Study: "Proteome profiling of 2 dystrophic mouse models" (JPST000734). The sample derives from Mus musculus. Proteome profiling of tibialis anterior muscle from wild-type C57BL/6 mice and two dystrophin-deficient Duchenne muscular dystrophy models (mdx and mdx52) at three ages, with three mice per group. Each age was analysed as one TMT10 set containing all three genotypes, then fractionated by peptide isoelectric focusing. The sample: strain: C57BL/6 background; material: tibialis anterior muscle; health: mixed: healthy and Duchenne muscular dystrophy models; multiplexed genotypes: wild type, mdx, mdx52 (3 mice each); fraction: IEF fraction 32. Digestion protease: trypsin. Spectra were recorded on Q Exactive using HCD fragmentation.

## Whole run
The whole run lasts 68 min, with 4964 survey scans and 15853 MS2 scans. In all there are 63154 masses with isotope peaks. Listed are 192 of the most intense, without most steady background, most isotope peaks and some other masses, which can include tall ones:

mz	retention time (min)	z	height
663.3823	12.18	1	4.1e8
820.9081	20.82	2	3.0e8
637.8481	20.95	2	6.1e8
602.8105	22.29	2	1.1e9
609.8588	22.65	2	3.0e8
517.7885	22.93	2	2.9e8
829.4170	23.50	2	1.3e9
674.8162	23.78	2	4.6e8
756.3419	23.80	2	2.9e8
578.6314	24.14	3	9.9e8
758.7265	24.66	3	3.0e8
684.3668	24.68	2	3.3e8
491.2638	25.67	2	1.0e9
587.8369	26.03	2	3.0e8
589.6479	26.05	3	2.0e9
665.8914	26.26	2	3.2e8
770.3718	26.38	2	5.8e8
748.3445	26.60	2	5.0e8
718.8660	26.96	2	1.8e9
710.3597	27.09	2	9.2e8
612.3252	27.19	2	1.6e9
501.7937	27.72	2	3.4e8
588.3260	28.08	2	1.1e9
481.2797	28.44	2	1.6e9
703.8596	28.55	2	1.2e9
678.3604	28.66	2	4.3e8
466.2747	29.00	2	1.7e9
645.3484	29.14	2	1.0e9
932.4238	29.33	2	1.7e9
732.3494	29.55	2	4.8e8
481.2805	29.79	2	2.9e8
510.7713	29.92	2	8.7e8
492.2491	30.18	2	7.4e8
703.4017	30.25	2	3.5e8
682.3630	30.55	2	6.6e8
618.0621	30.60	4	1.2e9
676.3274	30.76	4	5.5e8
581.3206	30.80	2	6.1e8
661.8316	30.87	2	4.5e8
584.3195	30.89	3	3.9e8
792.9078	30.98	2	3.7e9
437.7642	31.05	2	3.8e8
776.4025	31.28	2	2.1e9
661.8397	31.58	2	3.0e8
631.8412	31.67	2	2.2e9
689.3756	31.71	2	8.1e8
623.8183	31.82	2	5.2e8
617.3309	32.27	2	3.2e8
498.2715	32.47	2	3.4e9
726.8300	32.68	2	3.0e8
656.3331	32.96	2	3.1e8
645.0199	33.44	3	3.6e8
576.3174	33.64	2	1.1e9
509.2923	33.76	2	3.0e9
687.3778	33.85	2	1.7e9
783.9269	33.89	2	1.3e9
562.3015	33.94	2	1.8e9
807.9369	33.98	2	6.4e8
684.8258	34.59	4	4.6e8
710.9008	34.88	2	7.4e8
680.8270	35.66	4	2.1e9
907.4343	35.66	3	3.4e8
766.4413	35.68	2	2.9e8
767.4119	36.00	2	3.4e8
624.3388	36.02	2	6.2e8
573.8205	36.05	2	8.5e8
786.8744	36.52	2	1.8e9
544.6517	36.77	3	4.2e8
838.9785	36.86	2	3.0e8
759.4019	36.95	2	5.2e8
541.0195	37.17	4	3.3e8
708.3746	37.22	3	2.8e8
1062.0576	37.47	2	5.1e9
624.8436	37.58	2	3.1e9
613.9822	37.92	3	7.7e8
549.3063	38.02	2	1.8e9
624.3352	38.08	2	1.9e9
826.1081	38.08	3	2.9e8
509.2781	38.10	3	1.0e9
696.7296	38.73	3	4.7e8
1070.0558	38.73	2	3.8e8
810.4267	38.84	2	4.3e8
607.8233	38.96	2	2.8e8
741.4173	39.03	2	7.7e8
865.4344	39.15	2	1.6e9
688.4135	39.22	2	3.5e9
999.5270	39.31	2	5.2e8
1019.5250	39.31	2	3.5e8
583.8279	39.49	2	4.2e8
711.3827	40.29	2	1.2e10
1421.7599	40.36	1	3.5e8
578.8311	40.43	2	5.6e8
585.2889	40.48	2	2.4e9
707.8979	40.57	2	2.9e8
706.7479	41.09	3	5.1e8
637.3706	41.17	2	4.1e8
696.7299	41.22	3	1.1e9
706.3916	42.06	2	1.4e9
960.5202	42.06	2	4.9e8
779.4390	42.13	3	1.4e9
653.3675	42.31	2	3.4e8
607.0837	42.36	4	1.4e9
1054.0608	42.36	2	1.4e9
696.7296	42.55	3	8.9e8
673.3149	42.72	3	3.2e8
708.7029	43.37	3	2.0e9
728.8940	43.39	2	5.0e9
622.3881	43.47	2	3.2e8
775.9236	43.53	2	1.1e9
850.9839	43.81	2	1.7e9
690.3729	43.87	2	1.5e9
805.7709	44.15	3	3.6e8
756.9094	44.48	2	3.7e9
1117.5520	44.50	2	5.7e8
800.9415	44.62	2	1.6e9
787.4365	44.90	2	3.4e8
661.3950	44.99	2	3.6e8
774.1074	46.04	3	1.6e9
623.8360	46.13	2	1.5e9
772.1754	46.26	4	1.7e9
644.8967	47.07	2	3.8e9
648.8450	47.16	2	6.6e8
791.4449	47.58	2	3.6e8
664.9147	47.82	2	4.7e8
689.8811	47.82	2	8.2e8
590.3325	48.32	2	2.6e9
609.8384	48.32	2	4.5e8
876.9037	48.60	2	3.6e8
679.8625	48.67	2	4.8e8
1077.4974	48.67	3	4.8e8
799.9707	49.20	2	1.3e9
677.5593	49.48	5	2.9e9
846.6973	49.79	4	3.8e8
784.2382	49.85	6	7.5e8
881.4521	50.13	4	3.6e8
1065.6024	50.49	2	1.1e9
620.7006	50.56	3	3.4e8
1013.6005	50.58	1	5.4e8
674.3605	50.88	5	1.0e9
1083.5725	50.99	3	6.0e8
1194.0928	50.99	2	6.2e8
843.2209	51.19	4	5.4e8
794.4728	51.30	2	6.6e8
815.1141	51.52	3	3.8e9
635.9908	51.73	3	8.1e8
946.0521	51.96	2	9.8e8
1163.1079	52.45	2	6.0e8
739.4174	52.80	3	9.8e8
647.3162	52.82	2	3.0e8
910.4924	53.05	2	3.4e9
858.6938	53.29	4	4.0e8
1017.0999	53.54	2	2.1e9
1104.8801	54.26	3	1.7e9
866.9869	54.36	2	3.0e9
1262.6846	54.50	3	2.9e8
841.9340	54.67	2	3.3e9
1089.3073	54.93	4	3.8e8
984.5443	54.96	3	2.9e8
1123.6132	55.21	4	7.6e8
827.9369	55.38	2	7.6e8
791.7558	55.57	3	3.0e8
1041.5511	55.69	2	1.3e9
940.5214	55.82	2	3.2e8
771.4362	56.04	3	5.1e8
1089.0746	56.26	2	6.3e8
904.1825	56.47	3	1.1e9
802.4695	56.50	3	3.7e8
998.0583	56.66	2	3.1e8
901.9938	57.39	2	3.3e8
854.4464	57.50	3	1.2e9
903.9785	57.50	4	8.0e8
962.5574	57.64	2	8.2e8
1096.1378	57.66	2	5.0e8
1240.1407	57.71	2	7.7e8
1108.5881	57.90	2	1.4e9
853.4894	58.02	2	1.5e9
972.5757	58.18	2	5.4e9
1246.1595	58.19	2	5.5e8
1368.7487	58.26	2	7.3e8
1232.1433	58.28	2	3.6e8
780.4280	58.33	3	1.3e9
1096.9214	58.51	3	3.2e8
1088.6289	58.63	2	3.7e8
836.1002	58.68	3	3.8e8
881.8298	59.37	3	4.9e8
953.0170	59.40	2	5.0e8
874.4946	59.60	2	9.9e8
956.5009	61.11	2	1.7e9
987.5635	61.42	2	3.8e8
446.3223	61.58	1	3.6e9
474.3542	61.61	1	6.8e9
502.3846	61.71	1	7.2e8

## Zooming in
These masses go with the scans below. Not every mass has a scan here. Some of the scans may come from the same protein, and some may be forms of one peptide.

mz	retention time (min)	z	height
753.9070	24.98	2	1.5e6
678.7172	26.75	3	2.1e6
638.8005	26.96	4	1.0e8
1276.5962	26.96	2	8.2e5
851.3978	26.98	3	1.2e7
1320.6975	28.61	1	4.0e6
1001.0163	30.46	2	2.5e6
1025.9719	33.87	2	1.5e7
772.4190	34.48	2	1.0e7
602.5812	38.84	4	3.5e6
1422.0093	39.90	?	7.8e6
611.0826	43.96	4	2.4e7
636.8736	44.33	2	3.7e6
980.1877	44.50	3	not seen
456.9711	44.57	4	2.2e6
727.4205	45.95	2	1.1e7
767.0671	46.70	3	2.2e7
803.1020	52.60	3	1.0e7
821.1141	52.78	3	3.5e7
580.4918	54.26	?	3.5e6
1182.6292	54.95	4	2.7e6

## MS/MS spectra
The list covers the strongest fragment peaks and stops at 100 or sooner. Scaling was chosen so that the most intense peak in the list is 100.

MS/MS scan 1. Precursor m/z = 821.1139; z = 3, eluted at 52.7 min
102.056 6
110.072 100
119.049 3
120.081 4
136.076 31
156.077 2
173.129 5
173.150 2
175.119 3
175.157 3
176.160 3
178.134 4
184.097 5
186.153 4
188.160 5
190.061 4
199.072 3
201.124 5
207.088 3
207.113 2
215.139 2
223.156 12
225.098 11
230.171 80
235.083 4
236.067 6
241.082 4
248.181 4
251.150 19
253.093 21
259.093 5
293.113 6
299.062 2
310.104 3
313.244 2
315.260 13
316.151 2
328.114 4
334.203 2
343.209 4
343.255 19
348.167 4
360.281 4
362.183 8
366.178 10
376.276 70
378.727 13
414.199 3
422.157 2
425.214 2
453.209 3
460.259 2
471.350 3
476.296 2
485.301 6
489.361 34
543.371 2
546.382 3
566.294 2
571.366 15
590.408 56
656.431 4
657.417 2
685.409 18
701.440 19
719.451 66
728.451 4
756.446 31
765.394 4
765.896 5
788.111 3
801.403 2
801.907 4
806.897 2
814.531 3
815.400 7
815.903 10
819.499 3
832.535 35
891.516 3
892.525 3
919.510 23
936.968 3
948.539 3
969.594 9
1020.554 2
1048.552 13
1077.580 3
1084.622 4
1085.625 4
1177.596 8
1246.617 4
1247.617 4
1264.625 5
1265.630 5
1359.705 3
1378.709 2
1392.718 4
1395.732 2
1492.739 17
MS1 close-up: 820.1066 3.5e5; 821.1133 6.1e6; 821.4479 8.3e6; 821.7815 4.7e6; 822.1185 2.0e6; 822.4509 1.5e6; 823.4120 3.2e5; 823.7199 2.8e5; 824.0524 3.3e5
Potential peptides:
* [+229.1629]-IK[+100.0160]NAYEESLDHLETLK[+229.1629] | 0.90
Peak labels: E immonium at 102.06, H immonium at 110.07, Y immonium at 136.08, SL-CO internal at 173.13, SL internal at 201.12, TL internal at 215.14, HL-CO internal at 223.16, DH-CO internal at 225.10, tag ion at 230.17, EE-H2O internal at 241.08, HL internal at 251.15, DH internal at 253.09, EE internal at 259.09, YE internal at 293.11, a1+ at 315.26, SLD internal at 316.15, b3-H2O++ at 334.20, b3++ at 343.21, b1+ at 343.26, LDH internal at 366.18, y1+ at 376.28, b4++ at 378.73, K[+100.0160]NA internal at 414.20, YEE internal at 422.16, SLDH internal at 453.21, b5++ at 460.26, y2-H2O+ at 471.35, y6-H2O++ at 476.30, y6++ at 485.30, y2+ at 489.36, a2+ at 543.37, b2+ at 571.37, y3+ at 590.41, a3+ at 657.42, b3+ at 685.41, y4-H2O+ at 701.44, y4+ at 719.45, a4+ at 728.45, b4+ at 756.45, y5-H2O+ at 814.53, b11++ at 815.40, b11++ iso1 at 815.90, y5+ at 832.54, a5+ at 891.52, a5+ iso1 at 892.53, b5+ at 919.51, y6+ at 969.59, a6+ at 1020.55, b6+ at 1048.55, y7+ at 1084.62, y7+ iso1 at 1085.63, b7+ at 1177.60, b8-H2O+ at 1246.62, b8-H2O+ iso1 at 1247.62, b8+ at 1264.63, b8+ iso1 at 1265.63, b9-H2O+ at 1359.71, b10+ at 1492.74

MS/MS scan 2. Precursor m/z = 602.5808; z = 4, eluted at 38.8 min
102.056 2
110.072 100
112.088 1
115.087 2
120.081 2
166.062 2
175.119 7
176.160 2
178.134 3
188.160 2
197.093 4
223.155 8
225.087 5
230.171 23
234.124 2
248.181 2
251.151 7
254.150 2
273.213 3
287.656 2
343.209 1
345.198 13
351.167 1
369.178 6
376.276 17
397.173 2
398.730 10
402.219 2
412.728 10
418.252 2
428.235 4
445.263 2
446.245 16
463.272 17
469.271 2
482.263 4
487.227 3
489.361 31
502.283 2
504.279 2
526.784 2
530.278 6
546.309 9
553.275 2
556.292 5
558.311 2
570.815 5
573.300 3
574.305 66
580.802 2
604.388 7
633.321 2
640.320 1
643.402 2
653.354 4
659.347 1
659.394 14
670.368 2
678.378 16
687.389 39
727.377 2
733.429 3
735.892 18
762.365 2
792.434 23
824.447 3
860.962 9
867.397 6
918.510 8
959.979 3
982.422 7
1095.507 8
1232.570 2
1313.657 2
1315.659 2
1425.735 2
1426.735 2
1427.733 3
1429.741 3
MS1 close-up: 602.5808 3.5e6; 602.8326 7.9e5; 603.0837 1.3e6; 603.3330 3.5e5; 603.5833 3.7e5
Potential peptides:
* [+229.1629]-DTQLHLDD[-18.0106]ALRGQEDLK[+229.1629] | 0.85
Peak labels: E immonium at 102.06, H immonium at 110.07, R-NH3 immonium at 112.09, LH-CO internal at 223.16, tag ion at 230.17, LH internal at 251.15, b1+ at 345.20, y1+ at 376.28, LDD[-18.0106]A internal at 397.17, b5++ at 412.73, a2+ at 418.25, b2-H2O+ at 428.24, b2+ at 446.25, b6++ at 469.27, y2+ at 489.36, b7++ at 526.78, a3+ at 546.31, b3-H2O+ at 556.29, b3+ at 574.31, y3+ at 604.39, b15+++ at 640.32, a4+ at 659.39, b4-NH3+ at 670.37, y10++ at 678.38, b4+ at 687.39, y11-NH3++ at 727.38, y4+ at 733.43, y11++ at 735.89, y12++ at 792.43, b5+ at 824.45, y13++ at 860.96, y6+ at 918.51, b15++ at 959.98

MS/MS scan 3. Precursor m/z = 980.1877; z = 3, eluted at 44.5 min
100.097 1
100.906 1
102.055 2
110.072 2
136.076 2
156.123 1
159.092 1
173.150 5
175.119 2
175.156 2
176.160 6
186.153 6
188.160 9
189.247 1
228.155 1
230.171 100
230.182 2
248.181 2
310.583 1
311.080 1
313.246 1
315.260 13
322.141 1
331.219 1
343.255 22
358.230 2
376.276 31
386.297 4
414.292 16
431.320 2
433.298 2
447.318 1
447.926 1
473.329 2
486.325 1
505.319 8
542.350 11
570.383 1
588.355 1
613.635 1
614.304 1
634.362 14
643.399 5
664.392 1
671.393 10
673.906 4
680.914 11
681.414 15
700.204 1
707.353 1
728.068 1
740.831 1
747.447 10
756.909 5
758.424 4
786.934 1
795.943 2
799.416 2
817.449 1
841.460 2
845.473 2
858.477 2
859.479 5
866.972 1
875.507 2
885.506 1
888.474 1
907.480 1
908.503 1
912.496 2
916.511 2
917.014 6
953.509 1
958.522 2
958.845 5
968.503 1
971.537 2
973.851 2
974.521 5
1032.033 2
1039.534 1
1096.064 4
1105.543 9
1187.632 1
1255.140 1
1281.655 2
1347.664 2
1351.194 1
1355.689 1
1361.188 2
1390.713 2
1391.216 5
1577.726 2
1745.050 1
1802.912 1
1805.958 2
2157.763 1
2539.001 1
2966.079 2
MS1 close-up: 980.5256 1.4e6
Potential peptides: unidentified

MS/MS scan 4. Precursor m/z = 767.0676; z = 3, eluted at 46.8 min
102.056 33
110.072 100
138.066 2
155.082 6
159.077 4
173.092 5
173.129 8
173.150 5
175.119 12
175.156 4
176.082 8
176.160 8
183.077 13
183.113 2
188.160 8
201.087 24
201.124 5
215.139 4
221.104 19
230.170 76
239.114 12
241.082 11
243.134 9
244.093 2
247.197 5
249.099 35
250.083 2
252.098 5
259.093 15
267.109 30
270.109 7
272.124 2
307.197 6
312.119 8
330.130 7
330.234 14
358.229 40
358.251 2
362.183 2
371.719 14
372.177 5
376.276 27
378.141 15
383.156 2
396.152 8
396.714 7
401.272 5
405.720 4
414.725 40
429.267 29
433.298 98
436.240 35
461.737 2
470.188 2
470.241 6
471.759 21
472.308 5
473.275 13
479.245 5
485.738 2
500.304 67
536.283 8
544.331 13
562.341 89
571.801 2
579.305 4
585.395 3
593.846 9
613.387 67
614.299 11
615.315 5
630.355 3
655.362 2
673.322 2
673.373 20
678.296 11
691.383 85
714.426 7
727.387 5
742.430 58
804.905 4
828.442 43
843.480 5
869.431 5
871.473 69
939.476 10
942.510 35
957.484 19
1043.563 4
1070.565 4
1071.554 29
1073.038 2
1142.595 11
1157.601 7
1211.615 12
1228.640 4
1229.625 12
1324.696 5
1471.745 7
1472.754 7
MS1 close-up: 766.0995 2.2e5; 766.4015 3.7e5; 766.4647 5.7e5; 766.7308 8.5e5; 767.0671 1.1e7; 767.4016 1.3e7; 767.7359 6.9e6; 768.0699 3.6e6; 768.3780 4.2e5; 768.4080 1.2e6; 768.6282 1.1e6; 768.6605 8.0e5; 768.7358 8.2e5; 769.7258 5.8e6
Potential peptides:
* [+229.1629]-QAALEEAEASLEHEEGK[+229.1629] | 0.99
Peak labels: E immonium at 102.06, H immonium at 110.07, AS internal at 159.08, EA-CO internal at 173.09, SL-CO internal at 173.13, EA-H2O internal at 183.08, SL-H2O internal at 183.11, EA internal at 201.09, SL internal at 201.12, LE-CO internal at 215.14, tag ion at 230.17, EH-CO internal at 239.11, EE-H2O internal at 241.08, LE internal at 243.13, EH-H2O internal at 249.10, EE internal at 259.09, EH internal at 267.11, AEA internal at 272.12, EEA-H2O internal at 312.12, EEA internal at 330.13, a1+ at 330.23, b1+ at 358.23, LEE internal at 372.18, y1+ at 376.28, EHE-H2O internal at 378.14, EHE internal at 396.15, a2+ at 401.27, y5-H2O++ at 405.72, y5++ at 414.73, b2+ at 429.27, y2+ at 433.30, y6-H2O++ at 470.24, a3+ at 472.31, y6++ at 479.25, b3+ at 500.30, y3-H2O+ at 544.33, y3+ at 562.34, y8++ at 579.31, a4+ at 585.40, b4+ at 613.39, y4-H2O+ at 673.37, y4+ at 691.38, b5+ at 742.43, b13++ at 804.91, y5+ at 828.44, a6+ at 843.48, b14++ at 869.43, b6+ at 871.47, y6-H2O+ at 939.48, b7+ at 942.51, y6+ at 957.48, a8+ at 1043.56, y7+ at 1070.57, b8+ at 1071.55, b9+ at 1142.60, y8+ at 1157.60, b10-H2O+ at 1211.62, y9+ at 1228.64, b10+ at 1229.63, b11-H2O+ at 1324.70, b12+ at 1471.75, b12+ iso1 at 1472.75

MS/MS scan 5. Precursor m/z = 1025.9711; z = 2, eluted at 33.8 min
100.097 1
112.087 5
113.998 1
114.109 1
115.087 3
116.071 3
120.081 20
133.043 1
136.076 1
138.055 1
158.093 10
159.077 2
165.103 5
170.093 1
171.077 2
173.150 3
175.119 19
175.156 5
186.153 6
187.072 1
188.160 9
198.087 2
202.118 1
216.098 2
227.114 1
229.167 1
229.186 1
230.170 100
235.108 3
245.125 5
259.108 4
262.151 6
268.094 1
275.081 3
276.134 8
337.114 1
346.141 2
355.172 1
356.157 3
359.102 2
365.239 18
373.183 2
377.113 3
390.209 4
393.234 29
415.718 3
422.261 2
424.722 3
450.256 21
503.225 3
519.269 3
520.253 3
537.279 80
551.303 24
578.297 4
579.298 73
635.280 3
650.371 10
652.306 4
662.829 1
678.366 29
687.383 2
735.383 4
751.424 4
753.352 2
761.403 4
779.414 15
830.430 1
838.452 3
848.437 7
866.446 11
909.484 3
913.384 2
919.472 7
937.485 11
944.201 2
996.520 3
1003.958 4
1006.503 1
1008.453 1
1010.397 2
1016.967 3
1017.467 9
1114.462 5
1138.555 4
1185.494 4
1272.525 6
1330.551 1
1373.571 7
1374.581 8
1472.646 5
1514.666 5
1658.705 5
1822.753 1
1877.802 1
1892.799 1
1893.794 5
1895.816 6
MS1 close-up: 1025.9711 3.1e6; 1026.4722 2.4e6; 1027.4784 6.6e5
Potential peptides:
* [+229.1629]-YGEVTSASNC[+57.0215]TDFQSR | 0.99
Peak labels: R-NH3 immonium at 112.09, F immonium at 120.08, C(cam) immonium at 133.04, Y immonium at 136.08, y1-NH3+ at 158.09, SA internal at 159.08, y1+ at 175.12, GE internal at 187.07, QS-H2O internal at 198.09, QS internal at 216.10, tag ion at 230.17, y2-NH3+ at 245.13, y2+ at 262.15, NC[+57.0215] internal at 275.08, FQ internal at 276.13, C[+57.0215]TD-H2O internal at 359.10, a1+ at 365.24, y3-NH3+ at 373.18, C[+57.0215]TD internal at 377.11, y3+ at 390.21, b1+ at 393.23, a2+ at 422.26, b2+ at 450.26, y4-H2O+ at 519.27, y4-NH3+ at 520.25, y4+ at 537.28, a3+ at 551.30, b3+ at 579.30, y5-NH3+ at 635.28, a4+ at 650.37, y5+ at 652.31, b4+ at 678.37, a5+ at 751.42, y6+ at 753.35, b5-H2O+ at 761.40, b5+ at 779.41, a6+ at 838.45, b6-H2O+ at 848.44, b6+ at 866.45, a7+ at 909.48, y7+ at 913.38, b7-H2O+ at 919.47, b7+ at 937.49, b8-H2O+ at 1006.50, y8-NH3+ at 1010.40, p-H2O++ at 1016.97, p-NH3++ at 1017.47, y9+ at 1114.46, b9+ at 1138.56, y10+ at 1185.49, y11+ at 1272.53, y12+ at 1373.57, y12+ iso1 at 1374.58, y13+ at 1472.65, b12+ at 1514.67, y15+ at 1658.71

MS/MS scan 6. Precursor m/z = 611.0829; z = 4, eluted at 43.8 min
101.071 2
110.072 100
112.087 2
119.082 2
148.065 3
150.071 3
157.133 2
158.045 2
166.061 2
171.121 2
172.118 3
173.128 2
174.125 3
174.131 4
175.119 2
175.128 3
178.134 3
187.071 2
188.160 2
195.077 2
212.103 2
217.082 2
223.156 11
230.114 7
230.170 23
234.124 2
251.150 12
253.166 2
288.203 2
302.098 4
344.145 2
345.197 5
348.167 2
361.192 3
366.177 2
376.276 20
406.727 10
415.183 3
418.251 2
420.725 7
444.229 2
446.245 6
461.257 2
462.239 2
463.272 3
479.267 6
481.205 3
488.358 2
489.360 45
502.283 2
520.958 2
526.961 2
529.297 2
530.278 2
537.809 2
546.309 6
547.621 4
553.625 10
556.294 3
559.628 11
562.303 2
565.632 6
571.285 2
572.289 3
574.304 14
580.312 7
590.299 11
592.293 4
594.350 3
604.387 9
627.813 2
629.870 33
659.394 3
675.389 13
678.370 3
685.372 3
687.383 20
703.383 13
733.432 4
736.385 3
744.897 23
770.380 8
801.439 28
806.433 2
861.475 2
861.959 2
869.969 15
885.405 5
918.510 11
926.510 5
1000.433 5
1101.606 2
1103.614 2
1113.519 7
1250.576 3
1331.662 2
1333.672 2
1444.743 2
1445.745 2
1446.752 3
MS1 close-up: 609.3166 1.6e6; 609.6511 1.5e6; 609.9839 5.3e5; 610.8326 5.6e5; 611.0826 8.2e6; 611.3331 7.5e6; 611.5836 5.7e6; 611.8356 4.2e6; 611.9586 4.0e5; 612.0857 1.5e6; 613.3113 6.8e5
Potential peptides: not identified

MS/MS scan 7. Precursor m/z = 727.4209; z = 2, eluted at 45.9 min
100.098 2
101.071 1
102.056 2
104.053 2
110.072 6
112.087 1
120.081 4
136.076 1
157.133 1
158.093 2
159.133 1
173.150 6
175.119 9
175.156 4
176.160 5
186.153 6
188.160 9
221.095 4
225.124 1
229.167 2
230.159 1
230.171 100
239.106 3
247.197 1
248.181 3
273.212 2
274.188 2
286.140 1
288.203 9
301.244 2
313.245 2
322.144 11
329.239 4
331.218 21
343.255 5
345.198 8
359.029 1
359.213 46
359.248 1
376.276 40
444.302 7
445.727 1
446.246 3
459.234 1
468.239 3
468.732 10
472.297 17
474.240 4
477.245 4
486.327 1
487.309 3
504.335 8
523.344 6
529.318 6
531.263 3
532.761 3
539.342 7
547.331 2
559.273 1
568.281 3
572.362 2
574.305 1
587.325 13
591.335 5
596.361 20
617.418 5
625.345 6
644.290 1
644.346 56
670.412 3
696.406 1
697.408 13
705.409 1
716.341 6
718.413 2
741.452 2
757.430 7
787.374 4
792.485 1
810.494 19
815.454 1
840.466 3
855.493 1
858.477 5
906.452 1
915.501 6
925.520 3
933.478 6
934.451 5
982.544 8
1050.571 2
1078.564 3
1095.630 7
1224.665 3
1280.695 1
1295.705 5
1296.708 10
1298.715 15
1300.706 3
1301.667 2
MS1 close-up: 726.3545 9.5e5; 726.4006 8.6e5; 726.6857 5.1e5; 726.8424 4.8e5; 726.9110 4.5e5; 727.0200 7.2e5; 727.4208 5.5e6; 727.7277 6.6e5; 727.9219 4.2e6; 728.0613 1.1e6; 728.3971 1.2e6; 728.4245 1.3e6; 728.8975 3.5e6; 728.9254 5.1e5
Potential peptides:
* [+229.1629]-ELGDLTGYK[+229.1629] | 0.99
Peak labels: E immonium at 102.06, Y immonium at 136.08, tag ion at 230.17, LGD internal at 286.14, a1+ at 331.22, b1+ at 359.21, y1-NH3+ at 359.25, y1+ at 376.28, a2+ at 444.30, b2+ at 472.30, b3+ at 529.32, y2+ at 539.34, y3+ at 596.36, b4+ at 644.35, y4+ at 697.41, p-H2O++ at 718.41, b5+ at 757.43, y5-H2O+ at 792.49, y5+ at 810.49, b6-H2O+ at 840.47, b6+ at 858.48, b7+ at 915.50, y6+ at 925.52, y7+ at 982.54, a8+ at 1050.57, b8+ at 1078.56, y8+ at 1095.63

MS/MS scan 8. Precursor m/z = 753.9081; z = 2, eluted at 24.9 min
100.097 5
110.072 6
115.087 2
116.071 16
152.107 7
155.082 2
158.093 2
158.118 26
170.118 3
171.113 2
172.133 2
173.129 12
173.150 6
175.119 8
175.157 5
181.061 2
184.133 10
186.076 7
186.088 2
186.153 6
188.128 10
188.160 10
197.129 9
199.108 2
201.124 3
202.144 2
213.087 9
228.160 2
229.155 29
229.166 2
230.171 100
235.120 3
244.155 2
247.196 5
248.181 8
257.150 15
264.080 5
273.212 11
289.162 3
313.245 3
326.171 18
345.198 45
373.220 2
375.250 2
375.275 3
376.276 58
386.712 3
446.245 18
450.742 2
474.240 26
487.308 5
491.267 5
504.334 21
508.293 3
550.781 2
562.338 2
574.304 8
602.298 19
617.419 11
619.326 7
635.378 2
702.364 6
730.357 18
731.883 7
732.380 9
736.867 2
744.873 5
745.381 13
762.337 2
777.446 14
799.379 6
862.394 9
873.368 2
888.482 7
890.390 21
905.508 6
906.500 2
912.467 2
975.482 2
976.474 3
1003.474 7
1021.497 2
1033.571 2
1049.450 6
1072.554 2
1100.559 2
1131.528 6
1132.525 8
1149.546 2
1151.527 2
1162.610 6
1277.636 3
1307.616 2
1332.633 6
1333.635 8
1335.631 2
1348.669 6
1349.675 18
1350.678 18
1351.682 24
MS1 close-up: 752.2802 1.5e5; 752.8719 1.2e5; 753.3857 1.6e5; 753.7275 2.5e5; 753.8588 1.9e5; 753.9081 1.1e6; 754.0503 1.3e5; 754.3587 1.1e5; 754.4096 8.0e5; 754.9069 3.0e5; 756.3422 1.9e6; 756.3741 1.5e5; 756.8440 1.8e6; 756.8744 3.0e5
Potential peptides:
* [+229.1629]-DEQQC[+57.0215]LQK[+229.1629] | 0.99
Peak labels: tag ion at 230.17, b1+ at 345.20, y1+ at 376.28, a2+ at 446.25, b2+ at 474.24, y2-NH3+ at 487.31, y2+ at 504.33, a3+ at 574.30, b3+ at 602.30, y3+ at 617.42, a4+ at 702.36, b4+ at 730.36, y4+ at 777.45, a5+ at 862.39, b5-NH3+ at 873.37, y5-NH3+ at 888.48, b5+ at 890.39, y5+ at 905.51, a6+ at 975.48, b6+ at 1003.47, y6+ at 1033.57, b7+ at 1131.53, b7+ iso1 at 1132.53, y7+ at 1162.61

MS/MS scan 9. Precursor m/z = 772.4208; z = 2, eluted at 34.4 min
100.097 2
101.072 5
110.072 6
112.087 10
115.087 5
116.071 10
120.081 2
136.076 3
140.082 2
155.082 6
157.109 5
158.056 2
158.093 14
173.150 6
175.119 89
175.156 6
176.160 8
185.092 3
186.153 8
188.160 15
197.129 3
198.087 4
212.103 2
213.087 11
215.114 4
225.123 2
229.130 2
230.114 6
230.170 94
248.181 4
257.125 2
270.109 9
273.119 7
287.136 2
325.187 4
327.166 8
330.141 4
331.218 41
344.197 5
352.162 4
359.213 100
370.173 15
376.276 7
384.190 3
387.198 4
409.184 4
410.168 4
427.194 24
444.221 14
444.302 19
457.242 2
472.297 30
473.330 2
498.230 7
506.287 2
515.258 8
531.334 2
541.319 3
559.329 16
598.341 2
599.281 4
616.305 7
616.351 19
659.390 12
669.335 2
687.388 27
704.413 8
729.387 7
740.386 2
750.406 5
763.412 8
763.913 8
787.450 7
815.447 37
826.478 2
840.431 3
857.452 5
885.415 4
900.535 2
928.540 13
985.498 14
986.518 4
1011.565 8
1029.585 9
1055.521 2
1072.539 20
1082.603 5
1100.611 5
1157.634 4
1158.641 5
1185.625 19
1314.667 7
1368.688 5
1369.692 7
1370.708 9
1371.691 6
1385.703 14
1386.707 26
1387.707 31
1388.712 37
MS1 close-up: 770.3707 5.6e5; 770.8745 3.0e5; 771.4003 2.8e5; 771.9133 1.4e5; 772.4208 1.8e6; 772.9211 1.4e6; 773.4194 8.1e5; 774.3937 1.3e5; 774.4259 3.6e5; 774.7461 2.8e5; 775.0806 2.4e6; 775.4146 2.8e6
Potential peptides:
* [+229.1629]-EISGAQLTAGPDR | 0.99
Peak labels: Q immonium at 101.07, R-NH3 immonium at 112.09, GP internal at 155.08, y1-H2O+ at 157.11, y1-NH3+ at 158.09, y1+ at 175.12, PD-CO internal at 185.09, TAG-H2O internal at 212.10, PD internal at 213.09, TAG internal at 230.11, tag ion at 230.17, GAQ internal at 257.13, GPD internal at 270.11, y2-NH3+ at 273.12, TAGP internal at 327.17, a1+ at 331.22, b1+ at 359.21, y3-NH3+ at 370.17, y3+ at 387.20, y4-NH3+ at 427.19, y4+ at 444.22, a2+ at 444.30, b2+ at 472.30, y5-NH3+ at 498.23, y5+ at 515.26, a3+ at 531.33, b3-H2O+ at 541.32, b3+ at 559.33, b4-H2O+ at 598.34, y6-NH3+ at 599.28, y6+ at 616.31, b4+ at 616.35, a5+ at 659.39, b5+ at 687.39, y7+ at 729.39, p-H2O++ at 763.41, p-H2O++ iso1 at 763.91, a6+ at 787.45, b6+ at 815.45, y8+ at 857.45, a7+ at 900.54, b7+ at 928.54, y10+ at 985.50, b8-H2O+ at 1011.57, b8+ at 1029.59, y11-NH3+ at 1055.52, y11+ at 1072.54, b9-H2O+ at 1082.60, b9+ at 1100.61, b10+ at 1157.63, b10+ iso1 at 1158.64, y12+ at 1185.63

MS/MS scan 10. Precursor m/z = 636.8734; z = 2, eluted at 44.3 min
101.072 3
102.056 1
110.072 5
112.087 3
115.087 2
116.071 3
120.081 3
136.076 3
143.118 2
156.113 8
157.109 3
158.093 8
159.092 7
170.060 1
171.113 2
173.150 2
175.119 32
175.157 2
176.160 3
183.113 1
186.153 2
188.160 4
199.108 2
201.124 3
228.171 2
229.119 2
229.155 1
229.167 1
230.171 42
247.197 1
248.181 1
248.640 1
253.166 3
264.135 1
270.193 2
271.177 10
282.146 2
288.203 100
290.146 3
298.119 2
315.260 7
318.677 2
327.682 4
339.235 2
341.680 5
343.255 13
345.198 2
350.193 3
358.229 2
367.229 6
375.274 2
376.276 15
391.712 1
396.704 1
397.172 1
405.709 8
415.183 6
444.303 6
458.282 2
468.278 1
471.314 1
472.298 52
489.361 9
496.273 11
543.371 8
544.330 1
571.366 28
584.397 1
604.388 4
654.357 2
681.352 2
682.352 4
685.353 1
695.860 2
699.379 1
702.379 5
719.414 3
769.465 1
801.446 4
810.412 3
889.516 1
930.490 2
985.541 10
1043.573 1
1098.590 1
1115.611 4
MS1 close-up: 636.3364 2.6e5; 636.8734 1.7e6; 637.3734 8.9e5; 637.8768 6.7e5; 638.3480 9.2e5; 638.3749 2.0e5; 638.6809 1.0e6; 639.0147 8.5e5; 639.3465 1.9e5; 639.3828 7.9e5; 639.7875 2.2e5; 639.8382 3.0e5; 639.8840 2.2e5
Potential peptides:
* [+229.1629]-LEVPTTDLR | 0.99
Peak labels: E immonium at 102.06, R-NH3 immonium at 112.09, y1-H2O+ at 157.11, y1-NH3+ at 158.09, PT-CO internal at 171.11, y1+ at 175.12, PT internal at 199.11, EV-CO internal at 201.12, EV internal at 229.12, tag ion at 230.17, y2-H2O+ at 270.19, y2-NH3+ at 271.18, y2+ at 288.20, a1+ at 315.26, b1+ at 343.26, PTTD internal at 415.18, a2+ at 444.30, b2+ at 472.30, a3+ at 543.37, b3+ at 571.37, y6-NH3+ at 685.35, y6+ at 702.38, b5+ at 769.47, y7+ at 801.45, y8+ at 930.49, b7+ at 985.54

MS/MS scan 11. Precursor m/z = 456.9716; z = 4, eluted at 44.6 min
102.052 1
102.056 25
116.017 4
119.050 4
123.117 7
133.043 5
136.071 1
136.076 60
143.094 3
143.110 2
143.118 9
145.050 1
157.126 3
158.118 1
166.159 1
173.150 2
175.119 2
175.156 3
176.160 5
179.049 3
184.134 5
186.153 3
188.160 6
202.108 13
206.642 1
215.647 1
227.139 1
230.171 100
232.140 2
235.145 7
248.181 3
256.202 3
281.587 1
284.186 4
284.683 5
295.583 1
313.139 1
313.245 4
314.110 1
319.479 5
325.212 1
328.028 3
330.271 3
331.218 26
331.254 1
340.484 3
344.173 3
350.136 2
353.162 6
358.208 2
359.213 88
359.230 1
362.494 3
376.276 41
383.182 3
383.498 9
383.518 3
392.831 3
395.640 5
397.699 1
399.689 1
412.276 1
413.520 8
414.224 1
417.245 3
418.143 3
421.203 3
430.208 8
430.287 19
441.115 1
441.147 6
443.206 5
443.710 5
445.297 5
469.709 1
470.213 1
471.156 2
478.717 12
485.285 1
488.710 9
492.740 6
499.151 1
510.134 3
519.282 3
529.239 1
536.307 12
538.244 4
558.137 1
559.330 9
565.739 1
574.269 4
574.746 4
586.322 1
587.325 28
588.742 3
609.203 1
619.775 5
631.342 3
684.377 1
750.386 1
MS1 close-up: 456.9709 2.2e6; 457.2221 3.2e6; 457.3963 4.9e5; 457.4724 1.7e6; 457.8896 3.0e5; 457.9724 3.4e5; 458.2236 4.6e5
Potential peptides:
* [+229.1629]-EVEYVC[+57.0215]ELC[+57.0215]K[+229.1629] with a calcium ion in place of two protons (+37.947 Da) (unlocalised) | 0.90
Peak labels: E immonium at 102.06, C(cam) immonium at 133.04, Y immonium at 136.08, tag ion at 230.17, C[+57.0215]E[+37.9469] internal at 328.03, a1+ at 331.22, b1+ at 359.21, y1+ at 376.28, y4-H2O++ at 399.69, a2+ at 430.29, C[+57.0215]E[+37.9469]L internal at 441.12, y5++ at 488.71, y2-NH3+ at 519.28, y6-H2O++ at 529.24, y2+ at 536.31, y6++ at 538.24, a3+ at 559.33, b3+ at 587.33, y7++ at 619.78, b4+ at 750.39

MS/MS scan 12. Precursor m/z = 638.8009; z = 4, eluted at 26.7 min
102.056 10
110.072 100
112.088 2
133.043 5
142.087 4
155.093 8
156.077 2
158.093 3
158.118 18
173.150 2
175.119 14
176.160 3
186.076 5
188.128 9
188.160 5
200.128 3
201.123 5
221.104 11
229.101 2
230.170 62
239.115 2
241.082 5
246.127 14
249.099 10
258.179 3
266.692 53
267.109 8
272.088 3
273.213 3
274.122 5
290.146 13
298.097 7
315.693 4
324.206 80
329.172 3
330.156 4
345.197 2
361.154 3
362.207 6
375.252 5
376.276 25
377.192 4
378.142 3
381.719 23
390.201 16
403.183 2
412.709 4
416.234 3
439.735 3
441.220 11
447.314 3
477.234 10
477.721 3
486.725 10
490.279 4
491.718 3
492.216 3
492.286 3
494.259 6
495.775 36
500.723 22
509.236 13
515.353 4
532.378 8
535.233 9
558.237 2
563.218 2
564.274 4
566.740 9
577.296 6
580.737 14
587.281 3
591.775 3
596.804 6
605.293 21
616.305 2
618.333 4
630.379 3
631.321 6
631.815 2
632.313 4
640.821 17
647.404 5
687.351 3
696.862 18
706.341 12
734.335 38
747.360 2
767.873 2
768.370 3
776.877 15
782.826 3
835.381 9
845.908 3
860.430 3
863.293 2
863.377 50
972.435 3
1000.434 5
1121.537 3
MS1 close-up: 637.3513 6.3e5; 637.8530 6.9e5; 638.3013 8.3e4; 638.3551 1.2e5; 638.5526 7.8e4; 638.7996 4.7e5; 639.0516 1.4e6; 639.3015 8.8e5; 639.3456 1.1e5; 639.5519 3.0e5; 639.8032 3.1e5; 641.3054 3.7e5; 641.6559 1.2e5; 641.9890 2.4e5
Potential peptides:
* [+229.1629]-C[+57.0215]SQEEHC[+57.0215]LSSDLDDDRK[+229.1629] | 0.99
Peak labels: E immonium at 102.06, H immonium at 110.07, R-NH3 immonium at 112.09, C(cam) immonium at 133.04, LS internal at 201.12, tag ion at 230.17, EH-CO internal at 239.12, C[+57.0215]L-CO internal at 246.13, EH-H2O internal at 249.10, y2-NH3++ at 258.18, y2++ at 266.69, EH internal at 267.11, C[+57.0215]L internal at 274.12, HC[+57.0215] internal at 298.10, y3-NH3++ at 315.69, y3++ at 324.21, C[+57.0215]LS internal at 361.15, a1+ at 362.21, y1+ at 376.28, y4++ at 381.72, b1+ at 390.20, LSSD internal at 403.18, b2+ at 477.23, b6-H2O++ at 491.72, b6-H2O++ iso1 at 492.22, y6++ at 495.78, b6++ at 500.72, y2-NH3+ at 515.35, y2+ at 532.38, a3+ at 577.30, b7++ at 580.74, b3-H2O+ at 587.28, y8++ at 596.80, b3+ at 605.29, y3-NH3+ at 630.38, y9-H2O++ at 631.32, y3+ at 647.40, y10++ at 696.86, a4+ at 706.34, b4+ at 734.34, y11-H2O++ at 767.87, y11-NH3++ at 768.37, y11++ at 776.88, a5+ at 835.38, y5-NH3+ at 860.43, b5+ at 863.38, a6+ at 972.44, b6+ at 1000.43

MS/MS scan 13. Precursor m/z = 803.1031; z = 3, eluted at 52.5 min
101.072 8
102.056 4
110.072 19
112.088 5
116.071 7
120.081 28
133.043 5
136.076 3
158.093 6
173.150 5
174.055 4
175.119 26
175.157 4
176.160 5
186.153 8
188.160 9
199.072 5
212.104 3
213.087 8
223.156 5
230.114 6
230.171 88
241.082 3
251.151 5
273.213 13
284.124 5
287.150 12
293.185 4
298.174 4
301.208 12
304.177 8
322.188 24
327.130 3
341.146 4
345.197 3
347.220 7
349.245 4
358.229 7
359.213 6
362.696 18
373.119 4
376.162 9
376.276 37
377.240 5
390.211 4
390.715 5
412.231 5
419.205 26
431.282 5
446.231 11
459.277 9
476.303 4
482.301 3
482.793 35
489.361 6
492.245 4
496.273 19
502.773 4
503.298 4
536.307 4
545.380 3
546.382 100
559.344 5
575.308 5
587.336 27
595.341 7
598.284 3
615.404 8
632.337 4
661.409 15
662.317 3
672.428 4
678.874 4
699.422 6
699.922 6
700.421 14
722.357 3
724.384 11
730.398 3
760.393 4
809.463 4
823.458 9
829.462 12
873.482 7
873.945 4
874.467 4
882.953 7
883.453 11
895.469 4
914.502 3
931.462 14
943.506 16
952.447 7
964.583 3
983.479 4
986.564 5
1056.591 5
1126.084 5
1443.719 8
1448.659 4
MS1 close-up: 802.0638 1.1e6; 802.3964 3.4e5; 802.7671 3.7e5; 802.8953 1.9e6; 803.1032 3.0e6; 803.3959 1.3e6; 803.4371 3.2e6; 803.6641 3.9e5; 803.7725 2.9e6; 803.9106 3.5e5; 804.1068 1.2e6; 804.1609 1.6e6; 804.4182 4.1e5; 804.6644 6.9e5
Potential peptides: not identified

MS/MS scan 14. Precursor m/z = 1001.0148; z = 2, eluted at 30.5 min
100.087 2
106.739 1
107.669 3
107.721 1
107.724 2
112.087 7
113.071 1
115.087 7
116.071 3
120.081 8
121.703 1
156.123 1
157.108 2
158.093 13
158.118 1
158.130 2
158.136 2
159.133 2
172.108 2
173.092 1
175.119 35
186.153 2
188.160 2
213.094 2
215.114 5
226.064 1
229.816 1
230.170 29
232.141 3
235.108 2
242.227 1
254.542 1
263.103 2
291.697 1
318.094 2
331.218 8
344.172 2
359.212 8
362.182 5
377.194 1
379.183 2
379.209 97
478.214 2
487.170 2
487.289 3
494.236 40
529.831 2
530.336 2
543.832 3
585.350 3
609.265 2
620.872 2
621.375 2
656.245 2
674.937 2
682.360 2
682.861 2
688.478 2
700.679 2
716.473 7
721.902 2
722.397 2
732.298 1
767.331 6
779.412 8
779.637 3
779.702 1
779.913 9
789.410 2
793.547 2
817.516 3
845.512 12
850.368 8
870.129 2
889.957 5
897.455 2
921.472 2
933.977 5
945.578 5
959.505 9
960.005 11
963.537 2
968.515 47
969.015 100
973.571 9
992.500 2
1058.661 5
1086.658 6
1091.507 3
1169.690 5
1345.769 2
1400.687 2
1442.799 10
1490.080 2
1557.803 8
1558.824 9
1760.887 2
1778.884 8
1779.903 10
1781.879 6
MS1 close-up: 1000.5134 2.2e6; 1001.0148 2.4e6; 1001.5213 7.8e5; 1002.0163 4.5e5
Potential peptides:
* [+229.1629]-EK[+229.1629]EQLM[+15.9949]ASDDFGR via the M+1 peak | 0.99
Peak labels: R-NH3 immonium at 112.09, F immonium at 120.08, y1-H2O+ at 157.11, y1-NH3+ at 158.09, y1+ at 175.12, y2-NH3+ at 215.11, tag ion at 230.17, y2+ at 232.14, SDD internal at 318.09, a1+ at 331.22, b1+ at 359.21, y3-NH3+ at 362.18, y3+ at 379.21, y4+ at 494.24, y5+ at 609.27, a2+ at 688.48, b2+ at 716.47, y7+ at 767.33, a3+ at 817.52, b3+ at 845.51, y8-CH4SO+ at 850.37, a4+ at 945.58, p-CH4SO++ at 968.52, p-CH4SO++ iso1 at 969.02, b4+ at 973.57, a5+ at 1058.66, b5+ at 1086.66, y10-CH4SO+ at 1091.51, b6-CH4SO+ at 1169.69, b9-CH4SO+ at 1442.80

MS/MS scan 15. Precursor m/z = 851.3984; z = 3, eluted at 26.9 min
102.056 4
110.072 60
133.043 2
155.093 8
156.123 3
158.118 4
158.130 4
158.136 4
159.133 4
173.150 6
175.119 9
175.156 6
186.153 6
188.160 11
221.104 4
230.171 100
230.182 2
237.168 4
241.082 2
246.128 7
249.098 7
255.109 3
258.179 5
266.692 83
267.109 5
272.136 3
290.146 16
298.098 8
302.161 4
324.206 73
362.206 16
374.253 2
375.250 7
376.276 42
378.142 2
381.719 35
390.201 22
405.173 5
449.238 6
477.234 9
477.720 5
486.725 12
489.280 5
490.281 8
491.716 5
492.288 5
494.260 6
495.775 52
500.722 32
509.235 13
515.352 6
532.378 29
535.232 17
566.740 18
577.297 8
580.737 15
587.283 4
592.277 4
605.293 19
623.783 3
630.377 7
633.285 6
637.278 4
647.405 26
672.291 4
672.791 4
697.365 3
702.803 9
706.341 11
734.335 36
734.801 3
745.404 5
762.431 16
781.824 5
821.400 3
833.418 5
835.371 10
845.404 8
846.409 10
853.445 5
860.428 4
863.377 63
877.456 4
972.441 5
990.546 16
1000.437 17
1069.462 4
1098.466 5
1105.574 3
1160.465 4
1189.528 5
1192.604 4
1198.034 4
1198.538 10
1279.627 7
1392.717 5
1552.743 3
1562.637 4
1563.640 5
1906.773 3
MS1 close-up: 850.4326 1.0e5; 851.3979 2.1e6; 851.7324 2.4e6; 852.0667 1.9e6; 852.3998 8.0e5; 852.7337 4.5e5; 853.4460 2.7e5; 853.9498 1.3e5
The same neutral mass as scan 12, at another charge and at about the same time. The peaks in common include that scan's b7++, y1+, y2+, y2++, y3+, y3++, y4++ and y6++.
Potential peptides:
* [+229.1629]-C[+57.0215]SQEEHC[+57.0215]LSSDLDDDRK[+229.1629] | 0.99
Peak labels: E immonium at 102.06, H immonium at 110.07, C(cam) immonium at 133.04, tag ion at 230.17, EH-H2O internal at 249.10, y2-NH3++ at 258.18, y2++ at 266.69, EH internal at 267.11, DR internal at 272.14, HC[+57.0215] internal at 298.10, y3++ at 324.21, a1+ at 362.21, y1+ at 376.28, y4++ at 381.72, b1+ at 390.20, a2+ at 449.24, b2+ at 477.23, b6-H2O++ at 491.72, y6++ at 495.78, b6++ at 500.72, y2-NH3+ at 515.35, y2+ at 532.38, a3+ at 577.30, b7++ at 580.74, b3-H2O+ at 587.28, b3+ at 605.29, y3-NH3+ at 630.38, b8++ at 637.28, y3+ at 647.41, a4+ at 706.34, b4+ at 734.34, y4-NH3+ at 745.40, y4+ at 762.43, b11++ at 781.82, y12++ at 845.40, y5-NH3+ at 860.43, b5+ at 863.38, y5+ at 877.46, a6+ at 972.44, y6+ at 990.55, b6+ at 1000.44, y7+ at 1105.57, b7+ at 1160.47, y8+ at 1192.60, y9+ at 1279.63, y10+ at 1392.72, y11+ at 1552.74, b11+ at 1562.64, b11+ iso1 at 1563.64

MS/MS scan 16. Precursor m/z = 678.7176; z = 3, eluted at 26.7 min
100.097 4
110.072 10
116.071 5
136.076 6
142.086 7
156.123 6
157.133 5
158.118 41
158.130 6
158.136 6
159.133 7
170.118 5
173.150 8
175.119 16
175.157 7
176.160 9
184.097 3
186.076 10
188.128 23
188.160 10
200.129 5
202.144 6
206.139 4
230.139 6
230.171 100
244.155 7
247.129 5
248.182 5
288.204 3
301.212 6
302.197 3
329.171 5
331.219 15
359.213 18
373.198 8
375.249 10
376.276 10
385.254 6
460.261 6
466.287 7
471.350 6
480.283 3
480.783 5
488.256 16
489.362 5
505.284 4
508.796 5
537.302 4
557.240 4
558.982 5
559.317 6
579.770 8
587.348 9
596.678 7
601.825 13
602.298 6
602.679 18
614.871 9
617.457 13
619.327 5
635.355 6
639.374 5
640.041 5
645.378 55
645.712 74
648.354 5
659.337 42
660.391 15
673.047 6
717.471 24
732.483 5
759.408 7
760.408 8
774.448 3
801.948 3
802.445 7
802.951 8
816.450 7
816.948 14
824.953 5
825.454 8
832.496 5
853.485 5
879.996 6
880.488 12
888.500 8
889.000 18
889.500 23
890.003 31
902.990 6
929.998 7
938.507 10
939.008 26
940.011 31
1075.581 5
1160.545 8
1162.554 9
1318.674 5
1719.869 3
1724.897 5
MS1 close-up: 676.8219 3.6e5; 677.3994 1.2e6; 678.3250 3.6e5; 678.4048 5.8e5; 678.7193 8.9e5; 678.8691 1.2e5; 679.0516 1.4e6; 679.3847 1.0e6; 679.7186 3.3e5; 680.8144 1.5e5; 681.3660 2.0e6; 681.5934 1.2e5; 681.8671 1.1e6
Potential peptides:
* [+229.1629]-EENK[+229.1629]GGEDK[+100.0160]LK[+229.1629] | 0.90
Peak labels: tag ion at 230.17, a1+ at 331.22, b1+ at 359.21, y1+ at 376.28, a2+ at 460.26, y2-H2O+ at 471.35, b4++ at 480.28, b2+ at 488.26, y2+ at 489.36, b5++ at 508.80, b6++ at 537.30, y10+++ at 559.32, b7++ at 601.83, b3+ at 602.30, b8++ at 659.34, p-NH3+++ at 673.05, y3+ at 717.47, y4+ at 832.50, y7+ at 1075.58

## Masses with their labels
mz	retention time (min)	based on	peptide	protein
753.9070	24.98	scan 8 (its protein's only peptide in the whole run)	[+229.1629]-DEQQC[+57.0215]LQK[+229.1629]	Tm7sf2 (rests on one peptide)
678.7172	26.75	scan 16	[+229.1629]-EENK[+229.1629]GGEDK[+100.0160]LK[+229.1629]	Ywhae
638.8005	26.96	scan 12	[+229.1629]-C[+57.0215]SQEEHC[+57.0215]LSSDLDDDRK[+229.1629]	Lmcd1
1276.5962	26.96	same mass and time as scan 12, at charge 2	[+229.1629]-C[+57.0215]SQEEHC[+57.0215]LSSDLDDDRK[+229.1629]	Lmcd1
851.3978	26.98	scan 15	[+229.1629]-C[+57.0215]SQEEHC[+57.0215]LSSDLDDDRK[+229.1629]	Lmcd1
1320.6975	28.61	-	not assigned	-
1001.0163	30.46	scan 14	[+229.1629]-EK[+229.1629]EQLM[+15.9949]ASDDFGR via the M+1 peak	Sptan1
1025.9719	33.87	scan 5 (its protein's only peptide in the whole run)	[+229.1629]-YGEVTSASNC[+57.0215]TDFQSR	Sars2 (rests on one peptide)
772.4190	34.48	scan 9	[+229.1629]-EISGAQLTAGPDR	Igfn1
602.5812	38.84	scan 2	[+229.1629]-DTQLHLDD[-18.0106]ALRGQEDLK[+229.1629]	Myh1 (or a close relative)
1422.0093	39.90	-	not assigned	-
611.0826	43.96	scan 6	not assigned	-
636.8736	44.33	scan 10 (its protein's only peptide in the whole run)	[+229.1629]-LEVPTTDLR	Ppp2r3a (rests on one peptide)
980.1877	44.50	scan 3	not assigned	-
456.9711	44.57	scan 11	[+229.1629]-EVEYVC[+57.0215]ELC[+57.0215]K[+229.1629] with a calcium ion in place of two protons (+37.947 Da); the site is not settled	Lmcd1
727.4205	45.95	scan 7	[+229.1629]-ELGDLTGYK[+229.1629]	Igfn1
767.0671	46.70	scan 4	[+229.1629]-QAALEEAEASLEHEEGK[+229.1629]	Myh1 (or a close relative)
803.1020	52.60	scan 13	not assigned	-
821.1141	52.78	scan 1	[+229.1629]-IK[+100.0160]NAYEESLDHLETLK[+229.1629]	Myh1
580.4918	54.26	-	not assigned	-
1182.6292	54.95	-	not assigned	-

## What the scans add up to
- Scans 1, 2 and 4: 3 peptides of Myosin-1 (Myh1, Q5SX40). These scans cover residues 1491-1506, 1548-1564 and 1659-1675 of its 1942 residues. 2 of the peptides could also come from a close relative.
- Scans 7 and 9: 2 peptides of Immunoglobulin-like and fibronectin type III domain-containing protein 1 (Igfn1, Q3KNY0). These scans cover residues 602-614 and 1452-1460 of its 2849 residues.
- Scans 11, 12 and 15: 2 peptides of LIM and cysteine-rich domains protein 1 (Lmcd1, Q8VEE1). These scans cover residues 52-68 and 238-247 of its 365 residues.